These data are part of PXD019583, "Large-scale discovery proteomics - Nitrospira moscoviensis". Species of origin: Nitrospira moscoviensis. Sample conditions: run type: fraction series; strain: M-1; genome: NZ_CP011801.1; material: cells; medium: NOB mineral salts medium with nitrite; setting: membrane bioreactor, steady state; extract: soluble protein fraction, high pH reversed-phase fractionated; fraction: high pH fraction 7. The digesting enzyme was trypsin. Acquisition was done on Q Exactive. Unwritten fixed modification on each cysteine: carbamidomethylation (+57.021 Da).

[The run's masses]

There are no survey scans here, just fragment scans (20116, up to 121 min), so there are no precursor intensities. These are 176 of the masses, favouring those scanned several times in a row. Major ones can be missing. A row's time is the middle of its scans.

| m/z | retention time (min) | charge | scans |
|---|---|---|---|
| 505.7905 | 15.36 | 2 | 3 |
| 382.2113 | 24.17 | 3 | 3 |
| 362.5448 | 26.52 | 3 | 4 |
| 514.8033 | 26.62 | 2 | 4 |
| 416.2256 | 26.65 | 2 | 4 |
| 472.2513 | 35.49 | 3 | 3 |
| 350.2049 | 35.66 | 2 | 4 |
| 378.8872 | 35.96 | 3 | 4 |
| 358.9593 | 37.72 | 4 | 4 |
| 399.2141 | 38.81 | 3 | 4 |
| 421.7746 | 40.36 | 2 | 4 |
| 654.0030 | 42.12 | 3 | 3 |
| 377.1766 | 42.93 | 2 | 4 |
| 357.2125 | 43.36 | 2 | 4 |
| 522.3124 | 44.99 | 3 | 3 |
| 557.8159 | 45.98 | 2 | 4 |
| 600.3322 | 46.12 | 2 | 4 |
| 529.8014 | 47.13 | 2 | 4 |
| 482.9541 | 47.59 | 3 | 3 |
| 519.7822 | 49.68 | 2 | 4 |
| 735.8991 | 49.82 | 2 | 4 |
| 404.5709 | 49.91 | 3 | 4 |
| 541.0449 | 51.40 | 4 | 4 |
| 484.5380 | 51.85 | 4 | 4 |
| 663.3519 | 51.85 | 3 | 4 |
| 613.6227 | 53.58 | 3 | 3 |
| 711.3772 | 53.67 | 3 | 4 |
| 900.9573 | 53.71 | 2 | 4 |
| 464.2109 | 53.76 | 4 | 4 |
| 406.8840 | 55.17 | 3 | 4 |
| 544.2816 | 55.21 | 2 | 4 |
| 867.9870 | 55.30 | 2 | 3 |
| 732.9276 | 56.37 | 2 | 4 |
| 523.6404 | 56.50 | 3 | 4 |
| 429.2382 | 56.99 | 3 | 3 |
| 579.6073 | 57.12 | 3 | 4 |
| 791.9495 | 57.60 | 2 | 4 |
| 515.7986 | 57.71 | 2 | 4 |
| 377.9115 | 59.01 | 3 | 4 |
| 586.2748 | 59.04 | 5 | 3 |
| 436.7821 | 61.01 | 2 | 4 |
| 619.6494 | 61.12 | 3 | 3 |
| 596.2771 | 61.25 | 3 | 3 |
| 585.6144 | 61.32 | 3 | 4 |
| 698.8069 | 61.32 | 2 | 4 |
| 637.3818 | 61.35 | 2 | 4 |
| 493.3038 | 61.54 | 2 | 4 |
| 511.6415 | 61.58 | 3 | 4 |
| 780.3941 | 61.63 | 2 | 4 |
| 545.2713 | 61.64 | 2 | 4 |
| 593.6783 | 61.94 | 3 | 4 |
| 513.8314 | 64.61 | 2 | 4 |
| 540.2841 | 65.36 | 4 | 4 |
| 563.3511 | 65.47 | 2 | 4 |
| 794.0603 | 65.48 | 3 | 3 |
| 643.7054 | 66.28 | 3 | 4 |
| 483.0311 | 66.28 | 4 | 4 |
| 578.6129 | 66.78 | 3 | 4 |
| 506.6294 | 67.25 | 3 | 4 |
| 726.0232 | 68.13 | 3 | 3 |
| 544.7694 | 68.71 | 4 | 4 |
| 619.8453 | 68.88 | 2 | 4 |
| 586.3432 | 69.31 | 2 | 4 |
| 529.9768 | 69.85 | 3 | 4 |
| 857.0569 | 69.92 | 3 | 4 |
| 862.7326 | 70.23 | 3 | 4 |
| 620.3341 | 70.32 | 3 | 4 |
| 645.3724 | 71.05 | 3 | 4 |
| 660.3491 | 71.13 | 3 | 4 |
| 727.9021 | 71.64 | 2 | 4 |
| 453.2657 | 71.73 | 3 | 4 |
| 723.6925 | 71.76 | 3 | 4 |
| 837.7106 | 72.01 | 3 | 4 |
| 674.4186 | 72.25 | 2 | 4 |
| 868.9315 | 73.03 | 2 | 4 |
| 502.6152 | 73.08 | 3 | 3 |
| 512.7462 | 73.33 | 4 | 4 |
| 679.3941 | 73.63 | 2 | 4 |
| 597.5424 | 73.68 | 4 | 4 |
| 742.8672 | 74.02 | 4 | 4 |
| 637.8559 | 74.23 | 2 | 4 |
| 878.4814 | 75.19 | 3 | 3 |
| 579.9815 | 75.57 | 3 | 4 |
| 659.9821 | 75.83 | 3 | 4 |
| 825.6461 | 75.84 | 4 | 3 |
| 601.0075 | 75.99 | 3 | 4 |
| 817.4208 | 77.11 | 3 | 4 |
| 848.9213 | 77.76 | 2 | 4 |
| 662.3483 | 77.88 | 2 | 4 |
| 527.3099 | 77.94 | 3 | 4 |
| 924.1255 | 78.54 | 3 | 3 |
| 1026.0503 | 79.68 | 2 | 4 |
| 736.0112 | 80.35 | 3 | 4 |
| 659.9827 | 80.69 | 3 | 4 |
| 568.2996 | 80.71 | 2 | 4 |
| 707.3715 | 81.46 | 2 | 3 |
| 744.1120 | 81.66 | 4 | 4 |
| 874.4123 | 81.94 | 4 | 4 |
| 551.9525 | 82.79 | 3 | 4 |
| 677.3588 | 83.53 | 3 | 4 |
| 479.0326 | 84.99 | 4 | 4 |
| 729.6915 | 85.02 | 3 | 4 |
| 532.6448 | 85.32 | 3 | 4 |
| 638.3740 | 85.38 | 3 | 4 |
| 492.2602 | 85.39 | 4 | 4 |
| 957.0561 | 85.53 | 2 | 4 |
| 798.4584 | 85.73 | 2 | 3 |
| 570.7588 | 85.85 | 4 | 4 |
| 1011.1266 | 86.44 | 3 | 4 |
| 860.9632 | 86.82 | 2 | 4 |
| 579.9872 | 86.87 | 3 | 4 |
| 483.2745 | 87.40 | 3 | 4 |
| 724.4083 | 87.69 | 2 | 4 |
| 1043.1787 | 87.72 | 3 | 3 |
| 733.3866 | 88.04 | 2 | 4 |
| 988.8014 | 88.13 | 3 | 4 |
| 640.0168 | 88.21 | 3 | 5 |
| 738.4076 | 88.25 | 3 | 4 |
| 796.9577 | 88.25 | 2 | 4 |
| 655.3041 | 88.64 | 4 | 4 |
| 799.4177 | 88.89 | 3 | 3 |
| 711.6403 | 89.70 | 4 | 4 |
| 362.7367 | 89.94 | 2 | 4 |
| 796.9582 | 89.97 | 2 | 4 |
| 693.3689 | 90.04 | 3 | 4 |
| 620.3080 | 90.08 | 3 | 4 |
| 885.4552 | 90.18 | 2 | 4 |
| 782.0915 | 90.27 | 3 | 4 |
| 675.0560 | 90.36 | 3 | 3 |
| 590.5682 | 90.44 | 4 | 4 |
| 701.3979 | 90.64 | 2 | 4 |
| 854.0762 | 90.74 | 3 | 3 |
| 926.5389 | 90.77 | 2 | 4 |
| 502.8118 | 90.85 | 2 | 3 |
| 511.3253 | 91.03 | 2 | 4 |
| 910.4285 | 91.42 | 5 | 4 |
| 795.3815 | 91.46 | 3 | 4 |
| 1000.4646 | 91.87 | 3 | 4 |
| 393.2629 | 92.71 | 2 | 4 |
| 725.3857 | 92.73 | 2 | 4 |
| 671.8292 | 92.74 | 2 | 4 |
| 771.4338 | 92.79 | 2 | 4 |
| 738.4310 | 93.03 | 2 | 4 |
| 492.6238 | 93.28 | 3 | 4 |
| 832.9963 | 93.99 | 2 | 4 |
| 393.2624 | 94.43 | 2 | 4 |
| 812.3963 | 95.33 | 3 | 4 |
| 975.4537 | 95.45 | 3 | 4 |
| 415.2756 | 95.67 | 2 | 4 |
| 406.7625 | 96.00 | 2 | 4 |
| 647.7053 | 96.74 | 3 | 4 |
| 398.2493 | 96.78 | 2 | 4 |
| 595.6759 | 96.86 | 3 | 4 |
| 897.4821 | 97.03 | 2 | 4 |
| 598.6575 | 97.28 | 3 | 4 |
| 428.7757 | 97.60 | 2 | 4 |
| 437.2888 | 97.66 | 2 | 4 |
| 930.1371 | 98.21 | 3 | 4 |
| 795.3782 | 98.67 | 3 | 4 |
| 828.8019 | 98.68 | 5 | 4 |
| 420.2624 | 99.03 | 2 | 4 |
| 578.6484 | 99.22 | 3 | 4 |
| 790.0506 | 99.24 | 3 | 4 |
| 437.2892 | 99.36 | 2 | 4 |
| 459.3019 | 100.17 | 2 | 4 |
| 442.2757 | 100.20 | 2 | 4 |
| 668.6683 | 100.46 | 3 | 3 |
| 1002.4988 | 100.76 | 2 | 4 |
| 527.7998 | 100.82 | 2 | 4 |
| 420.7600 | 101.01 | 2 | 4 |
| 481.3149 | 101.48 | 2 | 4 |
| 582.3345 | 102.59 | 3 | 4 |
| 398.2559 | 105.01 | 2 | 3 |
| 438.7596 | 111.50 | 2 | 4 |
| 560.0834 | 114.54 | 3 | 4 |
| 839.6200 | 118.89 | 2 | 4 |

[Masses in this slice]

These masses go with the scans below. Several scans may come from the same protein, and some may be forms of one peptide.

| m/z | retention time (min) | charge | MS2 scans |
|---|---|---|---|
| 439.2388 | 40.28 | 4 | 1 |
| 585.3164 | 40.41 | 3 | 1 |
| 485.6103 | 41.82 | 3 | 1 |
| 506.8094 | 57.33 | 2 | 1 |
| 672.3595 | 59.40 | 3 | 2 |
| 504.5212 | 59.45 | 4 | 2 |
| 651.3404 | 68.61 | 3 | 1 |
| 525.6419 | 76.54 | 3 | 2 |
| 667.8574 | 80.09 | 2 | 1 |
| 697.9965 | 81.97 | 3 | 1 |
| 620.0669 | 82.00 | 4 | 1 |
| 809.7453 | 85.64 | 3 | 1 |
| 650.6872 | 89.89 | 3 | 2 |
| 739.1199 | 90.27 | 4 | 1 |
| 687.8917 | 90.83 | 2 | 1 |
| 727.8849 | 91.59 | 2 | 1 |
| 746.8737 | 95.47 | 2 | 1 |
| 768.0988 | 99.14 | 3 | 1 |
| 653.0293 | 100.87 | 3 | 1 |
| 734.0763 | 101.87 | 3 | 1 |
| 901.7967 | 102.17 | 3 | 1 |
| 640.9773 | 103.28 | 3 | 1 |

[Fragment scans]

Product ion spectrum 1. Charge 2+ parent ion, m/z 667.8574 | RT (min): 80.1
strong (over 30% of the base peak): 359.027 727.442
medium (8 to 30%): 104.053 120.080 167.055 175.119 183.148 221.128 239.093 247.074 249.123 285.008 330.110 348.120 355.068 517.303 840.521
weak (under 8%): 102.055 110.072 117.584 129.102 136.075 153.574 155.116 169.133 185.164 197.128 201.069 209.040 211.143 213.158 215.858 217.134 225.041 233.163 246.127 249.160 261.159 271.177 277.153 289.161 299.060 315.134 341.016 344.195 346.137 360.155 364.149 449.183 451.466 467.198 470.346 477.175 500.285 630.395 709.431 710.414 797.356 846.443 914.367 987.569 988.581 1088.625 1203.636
Call: MDTFLPIGTALR [99%]
Identified fragments: 104.053 M immonium, 120.080 F immonium, 175.119 y1, 183.148 LP-CO internal, 211.143 LP internal, 221.128 TF-CO internal, 233.163 FL-CO internal, 247.074 b2, 249.123 TF internal, 261.159 FL internal, 271.177 y2-NH3, 330.110 b3-H2O, 346.137 DTF-H2O internal, 348.120 b3, 364.149 DTF internal, 477.175 b4-H2O, 500.285 y5-NH3, 517.303 y5, 630.395 y6, 709.431 y7-H2O, 710.414 y7-NH3, 727.442 y7, 840.521 y8, 1088.625 y10

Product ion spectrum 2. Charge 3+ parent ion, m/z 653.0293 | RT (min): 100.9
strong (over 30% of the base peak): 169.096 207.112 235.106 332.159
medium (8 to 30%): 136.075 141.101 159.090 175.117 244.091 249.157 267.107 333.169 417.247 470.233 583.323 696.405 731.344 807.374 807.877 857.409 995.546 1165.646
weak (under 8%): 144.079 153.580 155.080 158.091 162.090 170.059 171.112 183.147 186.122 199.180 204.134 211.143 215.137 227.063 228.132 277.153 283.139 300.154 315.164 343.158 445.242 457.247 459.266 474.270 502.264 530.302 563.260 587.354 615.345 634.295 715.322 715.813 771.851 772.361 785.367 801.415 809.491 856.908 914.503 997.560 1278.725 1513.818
Call: SFLPAYIGLGEILIHEGK [99%]
Identified fragments: 136.075 Y immonium, 141.101 PA-CO internal, 169.096 PA internal, 171.112 IG internal, 183.147 LP-CO internal, 186.122 y2-H2O, 204.134 y2, 207.112 a2, 211.143 LP internal, 228.132 GLG internal, 235.106 b2, 249.157 YI-CO internal, 267.107 HE internal, 277.153 YI internal, 300.154 LGE internal, 315.164 y3-H2O, 332.159 PAY internal, 333.169 y3, 417.247 a4, 445.242 b4, 470.233 y4, 502.264 PAYIG internal, 583.323 y5, 615.345 PAYIGL internal, 696.405 y6, 809.491 y7, 995.546 y9, 1165.646 y11, 1278.725 y12

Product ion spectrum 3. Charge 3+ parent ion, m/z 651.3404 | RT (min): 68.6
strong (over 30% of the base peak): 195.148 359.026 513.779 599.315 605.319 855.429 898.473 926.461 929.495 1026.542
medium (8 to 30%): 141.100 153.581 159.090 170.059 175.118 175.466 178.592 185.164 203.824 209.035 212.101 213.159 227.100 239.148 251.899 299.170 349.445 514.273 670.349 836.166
Call: VRVEDAQGAPPNIPFWR [90%]
Identified fragments: 159.090 W immonium, 175.118 y1, 212.101 PN internal, 239.148 b2-NH3, 513.779 y8++, 599.315 b5, 605.319 y4, 670.349 b6, 855.429 b8, 898.473 a9, 926.461 b9, 929.495 y7, 1026.542 y8

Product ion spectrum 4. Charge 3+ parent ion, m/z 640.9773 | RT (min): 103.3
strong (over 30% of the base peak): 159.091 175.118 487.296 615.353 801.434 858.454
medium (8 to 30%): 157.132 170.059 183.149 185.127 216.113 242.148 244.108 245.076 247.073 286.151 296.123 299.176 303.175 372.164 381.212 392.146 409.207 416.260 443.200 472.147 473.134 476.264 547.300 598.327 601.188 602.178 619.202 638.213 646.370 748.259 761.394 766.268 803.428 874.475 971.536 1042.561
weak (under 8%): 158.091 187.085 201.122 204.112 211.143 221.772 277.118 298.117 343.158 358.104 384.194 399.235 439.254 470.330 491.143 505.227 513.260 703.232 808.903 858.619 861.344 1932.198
Call: QDMDEFLALGWQAIQR [99%]
Identified fragments: 157.132 LA-CO internal, 158.091 y1-NH3, 159.091 W immonium, 175.118 y1, 185.127 LA internal, 216.113 GW-CO internal, 242.148 IQ internal, 244.108 GW internal, 245.076 DE internal, 247.073 DM internal, 277.118 EF internal, 286.151 y2-NH3, 303.175 y2, 358.104 b3-NH3, 372.164 GWQ internal, 392.146 DEF internal, 399.235 y3-NH3, 416.260 y3, 443.200 GWQA internal, 472.147 b4-H2O, 473.134 b4-NH3, 487.296 y4, 491.143 DMDE internal, 505.227 DEFL internal, 598.327 y5-NH3, 601.188 b5-H2O, 602.178 b5-NH3, 615.353 y5, 619.202 b5, 748.259 b6-H2O, 766.268 b6, 801.434 y6, 858.454 y7, 861.344 b7-H2O, 971.536 y8

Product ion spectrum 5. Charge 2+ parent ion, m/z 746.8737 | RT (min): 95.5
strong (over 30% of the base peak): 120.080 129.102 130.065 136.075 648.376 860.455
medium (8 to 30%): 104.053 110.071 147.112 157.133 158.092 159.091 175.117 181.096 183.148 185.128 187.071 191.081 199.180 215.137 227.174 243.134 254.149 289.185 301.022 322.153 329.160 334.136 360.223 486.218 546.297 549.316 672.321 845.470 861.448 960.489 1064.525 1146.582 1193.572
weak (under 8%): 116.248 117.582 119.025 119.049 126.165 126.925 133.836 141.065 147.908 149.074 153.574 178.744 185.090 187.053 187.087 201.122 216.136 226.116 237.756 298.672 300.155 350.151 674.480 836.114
Call: ADIEGFPDVGGLFR [99%]
Identified fragments: 120.080 F immonium, 158.092 y1-NH3, 175.117 y1, 187.071 b2, 300.155 b3, 334.136 EGF internal, 486.218 b5, 549.316 y5, 648.376 y6, 860.455 y8, 1064.525 y10, 1193.572 y11
Probably co-isolated: LAYWDSLVWAAAK/2 at m/z 747.39, with 147.112 y1, 185.128 b2, 289.185 y3, 360.223 y4, 546.297 y5, 1146.582 y10

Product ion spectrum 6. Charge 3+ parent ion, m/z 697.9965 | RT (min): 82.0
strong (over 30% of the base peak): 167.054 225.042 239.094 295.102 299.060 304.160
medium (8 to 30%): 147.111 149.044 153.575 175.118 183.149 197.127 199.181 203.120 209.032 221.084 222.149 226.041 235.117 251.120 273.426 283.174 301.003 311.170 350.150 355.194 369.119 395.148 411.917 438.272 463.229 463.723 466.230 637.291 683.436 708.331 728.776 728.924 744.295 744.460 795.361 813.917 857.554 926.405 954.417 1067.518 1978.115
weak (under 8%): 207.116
Call: MFAPHCPIIVMSAFADER [99%]
Identified fragments: 175.118 y1, 251.120 a2, 304.160 y2, 350.150 b3, 395.148 PHC internal, 637.291 y5, 708.331 y6, 744.295 b6, 795.361 y7, 926.405 y8, 954.417 b8, 1067.518 b9

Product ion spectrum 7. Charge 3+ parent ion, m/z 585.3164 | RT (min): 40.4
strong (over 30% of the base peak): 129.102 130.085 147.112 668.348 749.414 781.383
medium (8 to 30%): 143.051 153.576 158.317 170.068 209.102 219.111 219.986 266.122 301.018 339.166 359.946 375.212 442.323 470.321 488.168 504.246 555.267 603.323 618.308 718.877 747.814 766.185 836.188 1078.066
Call: FAAHQLVTHPTGTFVK [90%]
Identified fragments: 129.102 y1-H2O, 130.085 y1-NH3, 147.112 y1, 219.111 b2, 375.212 y7++, 504.246 PTGTF internal, 555.267 b5, 668.348 b6, 749.414 y7

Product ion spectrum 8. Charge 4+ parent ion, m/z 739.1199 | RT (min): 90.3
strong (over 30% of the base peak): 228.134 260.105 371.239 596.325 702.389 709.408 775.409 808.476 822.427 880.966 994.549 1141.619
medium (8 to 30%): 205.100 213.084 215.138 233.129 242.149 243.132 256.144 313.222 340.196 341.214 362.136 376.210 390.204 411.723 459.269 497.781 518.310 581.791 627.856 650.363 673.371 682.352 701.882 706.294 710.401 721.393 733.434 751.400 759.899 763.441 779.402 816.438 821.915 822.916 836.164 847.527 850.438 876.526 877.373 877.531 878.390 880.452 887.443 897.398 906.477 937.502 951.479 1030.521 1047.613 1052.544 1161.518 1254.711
Call: APDLREPATQTMSDGELFWVIHNGIR [99%]
Identified fragments: 390.204 b7++, 459.269 y4, 497.781 y8++, 581.791 b11-H2O++, 596.325 y5, 627.856 y10++, 682.352 b6, 709.408 y6, 779.402 b7, 808.476 y7, 821.915 y14++, 850.438 b8, 887.443 y15++, 951.479 b9, 994.549 y8, 1141.619 y9, 1254.711 y10
Probably co-isolated: VGALLELDGPTTEALSKFPVR/3 at m/z 738.41, with 228.134 b3, 371.239 y3, 518.310 y4, 733.434 y6

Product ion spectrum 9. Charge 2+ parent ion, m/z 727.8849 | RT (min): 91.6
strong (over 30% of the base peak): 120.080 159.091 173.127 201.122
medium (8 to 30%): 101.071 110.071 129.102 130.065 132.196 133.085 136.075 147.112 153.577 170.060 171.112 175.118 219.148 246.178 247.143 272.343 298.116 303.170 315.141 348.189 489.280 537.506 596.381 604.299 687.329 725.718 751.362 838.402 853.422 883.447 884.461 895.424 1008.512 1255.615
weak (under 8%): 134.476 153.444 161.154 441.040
Call: TVFVIGSFN(+0.98)GWVK [99%]
Identified fragments: 120.080 F immonium, 129.102 y1-H2O, 147.112 y1, 159.091 W immonium, 171.112 IG internal, 173.127 a2, 201.122 b2, 219.148 VF-CO internal, 246.178 y2, 247.143 VF internal, 348.189 b3, 489.280 y4, 604.299 y5, 751.362 y6, 838.402 y7, 895.424 y8, 1008.512 y9

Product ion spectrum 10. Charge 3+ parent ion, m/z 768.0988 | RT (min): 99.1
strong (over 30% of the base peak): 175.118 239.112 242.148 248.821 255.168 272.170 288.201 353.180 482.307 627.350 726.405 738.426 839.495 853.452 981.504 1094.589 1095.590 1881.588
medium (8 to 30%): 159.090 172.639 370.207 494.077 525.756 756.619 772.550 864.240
Call: DKQALAVLQQLLQDQQPLPR [99%]
Identified fragments: 175.118 y1, 242.148 LQ internal, 272.170 y2, 370.207 LQQ internal, 482.307 y4, 627.350 b6, 726.405 b7, 738.426 y6, 839.495 b8, 853.452 y7, 981.504 y8, 1094.589 y9, 1095.590 y9 isotope

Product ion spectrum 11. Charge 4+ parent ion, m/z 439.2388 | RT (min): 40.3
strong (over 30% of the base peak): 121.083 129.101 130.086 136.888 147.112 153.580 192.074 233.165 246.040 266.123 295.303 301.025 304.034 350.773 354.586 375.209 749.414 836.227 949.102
Same neutral mass as scan 7, in a different charge state and at about the same time. Shared peaks include scan 7's y1, y7 and y7++.
Call: FAAHQLVTHPTGTFVK [60%]
Identified fragments: 129.101 y1-H2O, 130.086 y1-NH3, 147.112 y1, 375.209 y7++, 749.414 y7

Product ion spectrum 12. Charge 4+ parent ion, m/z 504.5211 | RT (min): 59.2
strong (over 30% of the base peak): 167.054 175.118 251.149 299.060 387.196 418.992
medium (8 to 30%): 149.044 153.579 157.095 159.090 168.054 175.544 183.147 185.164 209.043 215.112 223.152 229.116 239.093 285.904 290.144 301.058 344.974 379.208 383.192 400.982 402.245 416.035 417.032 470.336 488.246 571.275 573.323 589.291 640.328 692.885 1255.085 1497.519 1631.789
Call: LHQFNKVELVAFTTPDR [99%]
Identified fragments: 175.118 y1, 223.152 a2, 251.149 b2, 290.144 y2, 379.208 b3, 387.196 y3, 488.246 y4, 571.275 y5-H2O, 589.291 y5

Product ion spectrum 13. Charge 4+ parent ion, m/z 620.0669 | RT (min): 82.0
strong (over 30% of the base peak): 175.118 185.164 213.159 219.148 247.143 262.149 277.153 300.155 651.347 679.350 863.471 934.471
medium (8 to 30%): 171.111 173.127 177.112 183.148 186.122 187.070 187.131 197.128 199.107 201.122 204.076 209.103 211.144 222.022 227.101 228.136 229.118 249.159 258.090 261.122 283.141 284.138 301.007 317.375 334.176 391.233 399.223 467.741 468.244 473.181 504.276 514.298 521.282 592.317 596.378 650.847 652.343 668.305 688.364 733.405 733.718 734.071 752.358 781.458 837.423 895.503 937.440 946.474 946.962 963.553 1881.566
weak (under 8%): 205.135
Call: VIADLVLNHTSDQHPWFLESR [90%]
Identified fragments: 175.118 y1, 185.164 a2, 213.159 b2, 262.149 y2, 300.155 IAD internal, 399.223 b4, 467.741 y7++, 504.276 y4, 651.347 y5, 837.423 y6, 934.471 y7

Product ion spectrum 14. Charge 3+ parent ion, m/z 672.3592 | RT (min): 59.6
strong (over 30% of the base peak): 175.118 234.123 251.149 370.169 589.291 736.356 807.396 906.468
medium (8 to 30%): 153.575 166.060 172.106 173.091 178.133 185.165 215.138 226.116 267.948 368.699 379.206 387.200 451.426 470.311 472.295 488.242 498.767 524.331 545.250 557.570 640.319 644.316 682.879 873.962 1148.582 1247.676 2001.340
Same neutral mass as scan 12, in a different charge state and at about the same time. Recurring here: that scan's b2, b3, y1, y3, y4 and y5.
Call: LHQFNKVELVAFTTPDR [99%]
Identified fragments: 175.118 y1, 251.149 b2, 370.169 y3-NH3, 379.206 b3, 387.200 y3, 488.242 y4, 498.767 b8++, 589.291 y5, 640.319 b5, 736.356 y6, 807.396 y7, 873.962 y15-H2O++, 906.468 y8, 1148.582 y10, 1247.676 y11

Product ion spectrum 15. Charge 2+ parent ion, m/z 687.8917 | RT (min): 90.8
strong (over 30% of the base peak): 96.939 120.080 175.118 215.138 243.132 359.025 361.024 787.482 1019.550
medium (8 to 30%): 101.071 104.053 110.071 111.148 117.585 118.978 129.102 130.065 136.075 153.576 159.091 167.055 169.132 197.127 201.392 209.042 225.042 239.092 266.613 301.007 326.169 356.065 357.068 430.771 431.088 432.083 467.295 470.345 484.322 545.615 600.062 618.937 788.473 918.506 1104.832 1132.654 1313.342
Call: IEITMVGFPVIR [90%]
Identified fragments: 104.053 M immonium, 120.080 F immonium, 175.118 y1, 215.138 a2, 243.132 b2, 467.295 y4-NH3, 484.322 y4, 787.482 y7, 918.506 y8, 1019.550 y9, 1132.654 y10

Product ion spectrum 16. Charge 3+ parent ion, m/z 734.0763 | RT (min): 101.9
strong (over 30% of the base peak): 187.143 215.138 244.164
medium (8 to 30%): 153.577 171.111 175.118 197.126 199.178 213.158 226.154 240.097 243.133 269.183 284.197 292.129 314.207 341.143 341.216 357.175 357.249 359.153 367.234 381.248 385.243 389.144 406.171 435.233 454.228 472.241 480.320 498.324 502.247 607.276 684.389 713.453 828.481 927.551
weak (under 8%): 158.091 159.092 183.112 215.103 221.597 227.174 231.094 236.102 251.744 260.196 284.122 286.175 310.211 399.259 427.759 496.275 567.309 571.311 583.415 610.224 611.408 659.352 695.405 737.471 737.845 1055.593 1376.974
Call: TLVALLENYQQVDGSVLIPK [99%]
Identified fragments: 171.111 VA internal, 187.143 a2, 197.126 b2-H2O, 199.178 LL-CO internal, 213.158 LV internal, 215.103 VD internal, 215.138 b2, 226.154 y2-H2O, 227.174 LL internal, 243.133 LE internal, 244.164 y2, 284.197 LVA internal, 292.129 YQ internal, 314.207 b3, 357.175 LEN internal, 357.249 y3, 359.153 VDGS internal, 367.234 b4-H2O, 385.243 b4, 406.171 NYQ internal, 480.320 b5-H2O, 498.324 b5, 583.415 a6, 611.408 b6, 713.453 y7, 828.481 y8, 927.551 y9, 1055.593 y10

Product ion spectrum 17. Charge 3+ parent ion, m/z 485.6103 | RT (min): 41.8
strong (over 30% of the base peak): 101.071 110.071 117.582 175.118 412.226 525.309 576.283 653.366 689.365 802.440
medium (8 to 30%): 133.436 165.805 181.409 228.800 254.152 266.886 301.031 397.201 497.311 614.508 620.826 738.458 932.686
Call: RAPSLQILTYHR [99%]
Identified fragments: 101.071 Q immonium, 110.071 H immonium, 175.118 y1, 254.152 b5-H2O++, 412.226 b4, 497.311 a5, 525.309 b5, 576.283 y4, 653.366 b6, 689.365 y5

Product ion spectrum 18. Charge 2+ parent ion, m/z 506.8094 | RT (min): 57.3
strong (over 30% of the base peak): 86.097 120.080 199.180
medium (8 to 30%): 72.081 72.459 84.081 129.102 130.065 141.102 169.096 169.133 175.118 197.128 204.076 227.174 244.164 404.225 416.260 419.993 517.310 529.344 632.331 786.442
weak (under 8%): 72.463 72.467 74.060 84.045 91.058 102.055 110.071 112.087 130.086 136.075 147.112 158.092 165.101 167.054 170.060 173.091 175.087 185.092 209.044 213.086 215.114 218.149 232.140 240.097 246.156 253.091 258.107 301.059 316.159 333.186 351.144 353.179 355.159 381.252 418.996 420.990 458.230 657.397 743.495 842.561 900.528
Call: LLEQLGLAR [99%]
Identified fragments: 84.045 E-H2O immonium, 86.097 L/I immonium, 102.055 E immonium, 112.087 R-NH3 immonium, 158.092 y1-NH3, 175.118 y1, 199.180 a2, 227.174 b2, 246.156 y2, 416.260 y4, 529.344 y5, 657.397 y6, 786.442 y7

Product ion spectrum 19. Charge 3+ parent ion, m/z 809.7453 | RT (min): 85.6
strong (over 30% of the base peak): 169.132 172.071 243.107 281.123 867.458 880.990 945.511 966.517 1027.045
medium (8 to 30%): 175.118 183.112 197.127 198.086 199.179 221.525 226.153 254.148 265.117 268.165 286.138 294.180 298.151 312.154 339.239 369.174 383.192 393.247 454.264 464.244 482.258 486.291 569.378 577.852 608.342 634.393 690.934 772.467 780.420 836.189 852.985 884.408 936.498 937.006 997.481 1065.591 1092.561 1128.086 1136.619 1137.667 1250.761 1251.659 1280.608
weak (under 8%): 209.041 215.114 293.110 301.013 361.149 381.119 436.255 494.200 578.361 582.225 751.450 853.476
Call: GNAMYEGCYLLGTSIARPLIAR picked at isotope +1 [99%]
Identified fragments: 172.071 b2, 175.118 y1, 215.114 a3, 243.107 b3, 265.117 YE-CO internal, 293.110 YE internal, 381.119 GCY internal, 494.200 GCYL internal, 569.378 y5, 577.852 y11++, 634.393 y12++, 690.934 y13++, 772.467 y14++, 880.990 y16++, 936.498 y17-H2O++, 937.006 y17-NH3++, 945.511 y17++, 1027.045 y18++, 1092.561 y19++, 1128.086 y20++, 1137.667 y11-NH3, 1250.761 y12-NH3

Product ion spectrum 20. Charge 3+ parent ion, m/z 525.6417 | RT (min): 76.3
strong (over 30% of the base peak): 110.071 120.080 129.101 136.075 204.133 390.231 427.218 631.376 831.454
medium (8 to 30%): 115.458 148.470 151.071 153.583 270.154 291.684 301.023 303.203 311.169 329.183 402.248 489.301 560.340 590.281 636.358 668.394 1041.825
Call: KLPLTDYLAAVSVGK [99%]
Identified fragments: 129.101 y1-H2O, 136.075 Y immonium, 204.133 y2, 303.203 y3, 329.183 AAVS internal, 390.231 y4, 427.218 PLTD internal, 489.301 y5, 560.340 y6, 590.281 PLTDY internal, 631.376 y7, 668.394 b6, 831.454 b7

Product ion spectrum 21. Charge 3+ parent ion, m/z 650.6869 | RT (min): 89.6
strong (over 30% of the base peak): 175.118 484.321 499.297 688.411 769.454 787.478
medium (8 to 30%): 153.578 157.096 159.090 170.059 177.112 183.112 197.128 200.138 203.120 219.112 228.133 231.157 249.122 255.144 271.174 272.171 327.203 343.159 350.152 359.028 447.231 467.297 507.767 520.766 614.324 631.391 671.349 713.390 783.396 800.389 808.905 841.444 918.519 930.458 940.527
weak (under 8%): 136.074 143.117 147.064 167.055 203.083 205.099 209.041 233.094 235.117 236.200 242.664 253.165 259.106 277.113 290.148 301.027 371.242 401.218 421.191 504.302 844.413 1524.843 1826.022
Compared with scan 15, the neutral mass is about 575.27 Da heavier. The peaks in common include that scan's y1, y4, y7 and y8.
Call: EFGNKIEITMVGFPVIR [90%]
Identified fragments: 175.118 y1, 242.664 y4++, 249.122 a2, 259.106 b2-H2O, 271.174 y2-NH3, 401.218 VGFP internal, 447.231 FGNK internal, 467.297 y4-NH3, 484.321 y4, 507.767 b9-H2O++, 631.391 y5, 671.349 b6-H2O, 688.411 y6, 787.478 y7, 800.389 b7-H2O, 918.519 y8
Probably co-isolated: NLVGGIDAWSVQVDGAVPR/3 at m/z 651.67, with 228.133 b2, 272.171 y2, 327.203 b3, 499.297 y5, 614.324 y6, 713.390 y7, 841.444 y8

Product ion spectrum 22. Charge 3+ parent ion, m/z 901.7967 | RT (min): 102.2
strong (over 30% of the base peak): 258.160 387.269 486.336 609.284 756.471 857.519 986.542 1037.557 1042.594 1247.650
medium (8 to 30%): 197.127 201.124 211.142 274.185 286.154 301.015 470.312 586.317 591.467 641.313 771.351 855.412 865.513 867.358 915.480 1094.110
Call: WVTPPLADDFVTDGFGQTNGVVIVR [90%]
Identified fragments: 258.160 a2, 274.185 y2, 286.154 b2, 387.269 y3, 486.336 y4, 609.284 PPLADD internal, 756.471 y7, 857.519 y8, 1042.594 y10

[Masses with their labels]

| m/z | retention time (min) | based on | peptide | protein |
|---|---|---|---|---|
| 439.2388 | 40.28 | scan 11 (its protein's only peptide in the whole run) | FAAHQLVTHPTGTFVK (uncertain) | kdtX, if the peptide is right (rests on one peptide) |
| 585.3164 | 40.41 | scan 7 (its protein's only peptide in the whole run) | FAAHQLVTHPTGTFVK | kdtX (rests on one peptide) |
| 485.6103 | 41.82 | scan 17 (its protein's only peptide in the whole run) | RAPSLQILTYHR | NodB homology domain-containing protein (A0A0K2GFQ0) (rests on one peptide) |
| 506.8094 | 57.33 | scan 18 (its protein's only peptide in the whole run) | LLEQLGLAR | Sigma-54 dependent transcriptional regulator (A0A0K2GEB8) (rests on one peptide) |
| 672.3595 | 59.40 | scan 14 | LHQFNKVELVAFTTPDR | serS |
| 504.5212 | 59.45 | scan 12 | LHQFNKVELVAFTTPDR | serS |
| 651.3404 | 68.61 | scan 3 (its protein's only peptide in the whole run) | VRVEDAQGAPPNIPFWR | Putative ATP-dependent DNA helicase Lhr (A0A0K2G950) (rests on one peptide) |
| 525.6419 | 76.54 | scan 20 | KLPLTDYLAAVSVGK | rph |
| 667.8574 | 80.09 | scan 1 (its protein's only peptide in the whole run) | MDTFLPIGTALR | psd (rests on one peptide) |
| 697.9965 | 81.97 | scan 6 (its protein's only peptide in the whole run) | MFAPHCPIIVMSAFADER | Putative Response regulator, CheY-like (A0A0K2GHN0) (rests on one peptide) |
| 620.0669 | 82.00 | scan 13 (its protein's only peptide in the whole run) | VIADLVLNHTSDQHPWFLESR | treS (rests on one peptide) |
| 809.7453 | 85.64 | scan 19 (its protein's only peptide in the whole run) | GNAMYEGCYLLGTSIARPLIAR picked at isotope +1 | argG (rests on one peptide) |
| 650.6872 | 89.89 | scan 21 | EFGNKIEITMVGFPVIR | Putative Disulfide oxidoreductase dsbA (A0A0K2G7R3) |
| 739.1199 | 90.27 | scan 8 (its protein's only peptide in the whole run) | APDLREPATQTMSDGELFWVIHNGIR | Putative Cytochrome c (A0A0K2G829) (rests on one peptide) |
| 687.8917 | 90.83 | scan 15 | IEITMVGFPVIR | Putative Disulfide oxidoreductase dsbA (A0A0K2G7R3) |
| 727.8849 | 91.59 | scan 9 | TVFVIGSFN(+0.98)GWVK | Putative Glycosyl hydrolase, family 13 (A0A0K2G9C5) |
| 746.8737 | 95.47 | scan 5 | ADIEGFPDVGGLFR | rbr |
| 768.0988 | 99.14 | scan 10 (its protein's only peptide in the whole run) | DKQALAVLQQLLQDQQPLPR | HEAT repeat domain-containing protein (A0A0K2GAI1) (rests on one peptide) |
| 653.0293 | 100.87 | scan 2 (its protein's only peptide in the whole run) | SFLPAYIGLGEILIHEGK | Uncharacterized protein (A0A0K2G8Y3) (rests on one peptide) |
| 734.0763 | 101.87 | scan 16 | TLVALLENYQQVDGSVLIPK | serS |
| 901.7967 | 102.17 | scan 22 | WVTPPLADDFVTDGFGQTNGVVIVR | Putative Glycosyl hydrolase, family 13 (A0A0K2G9C5) |
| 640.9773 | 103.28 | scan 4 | QDMDEFLALGWQAIQR | rph |

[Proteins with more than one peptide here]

- Scans 4 and 20: 2 peptides of Ribonuclease PH (rph, A0A0K2GCU8). These scans cover residues 159-173 and 219-234 of its 247 residues.
- Scans 9 and 22: 2 peptides of Putative Glycosyl hydrolase, family 13 (NITMOv2_1022, A0A0K2G9C5). These scans cover residues 52-64 and 100-124 of its 124 residues.
- Scans 12, 14 and 16: 2 peptides of Serine--tRNA ligase (serS, A0A0K2GAW0). These scans cover residues 277-293 and 394-413 of its 428 residues.
- Scans 15 and 21: 2 peptides of Putative Disulfide oxidoreductase dsbA (NITMOv2_0557, A0A0K2G7R3). These scans cover residues 80-96 of its 217 residues.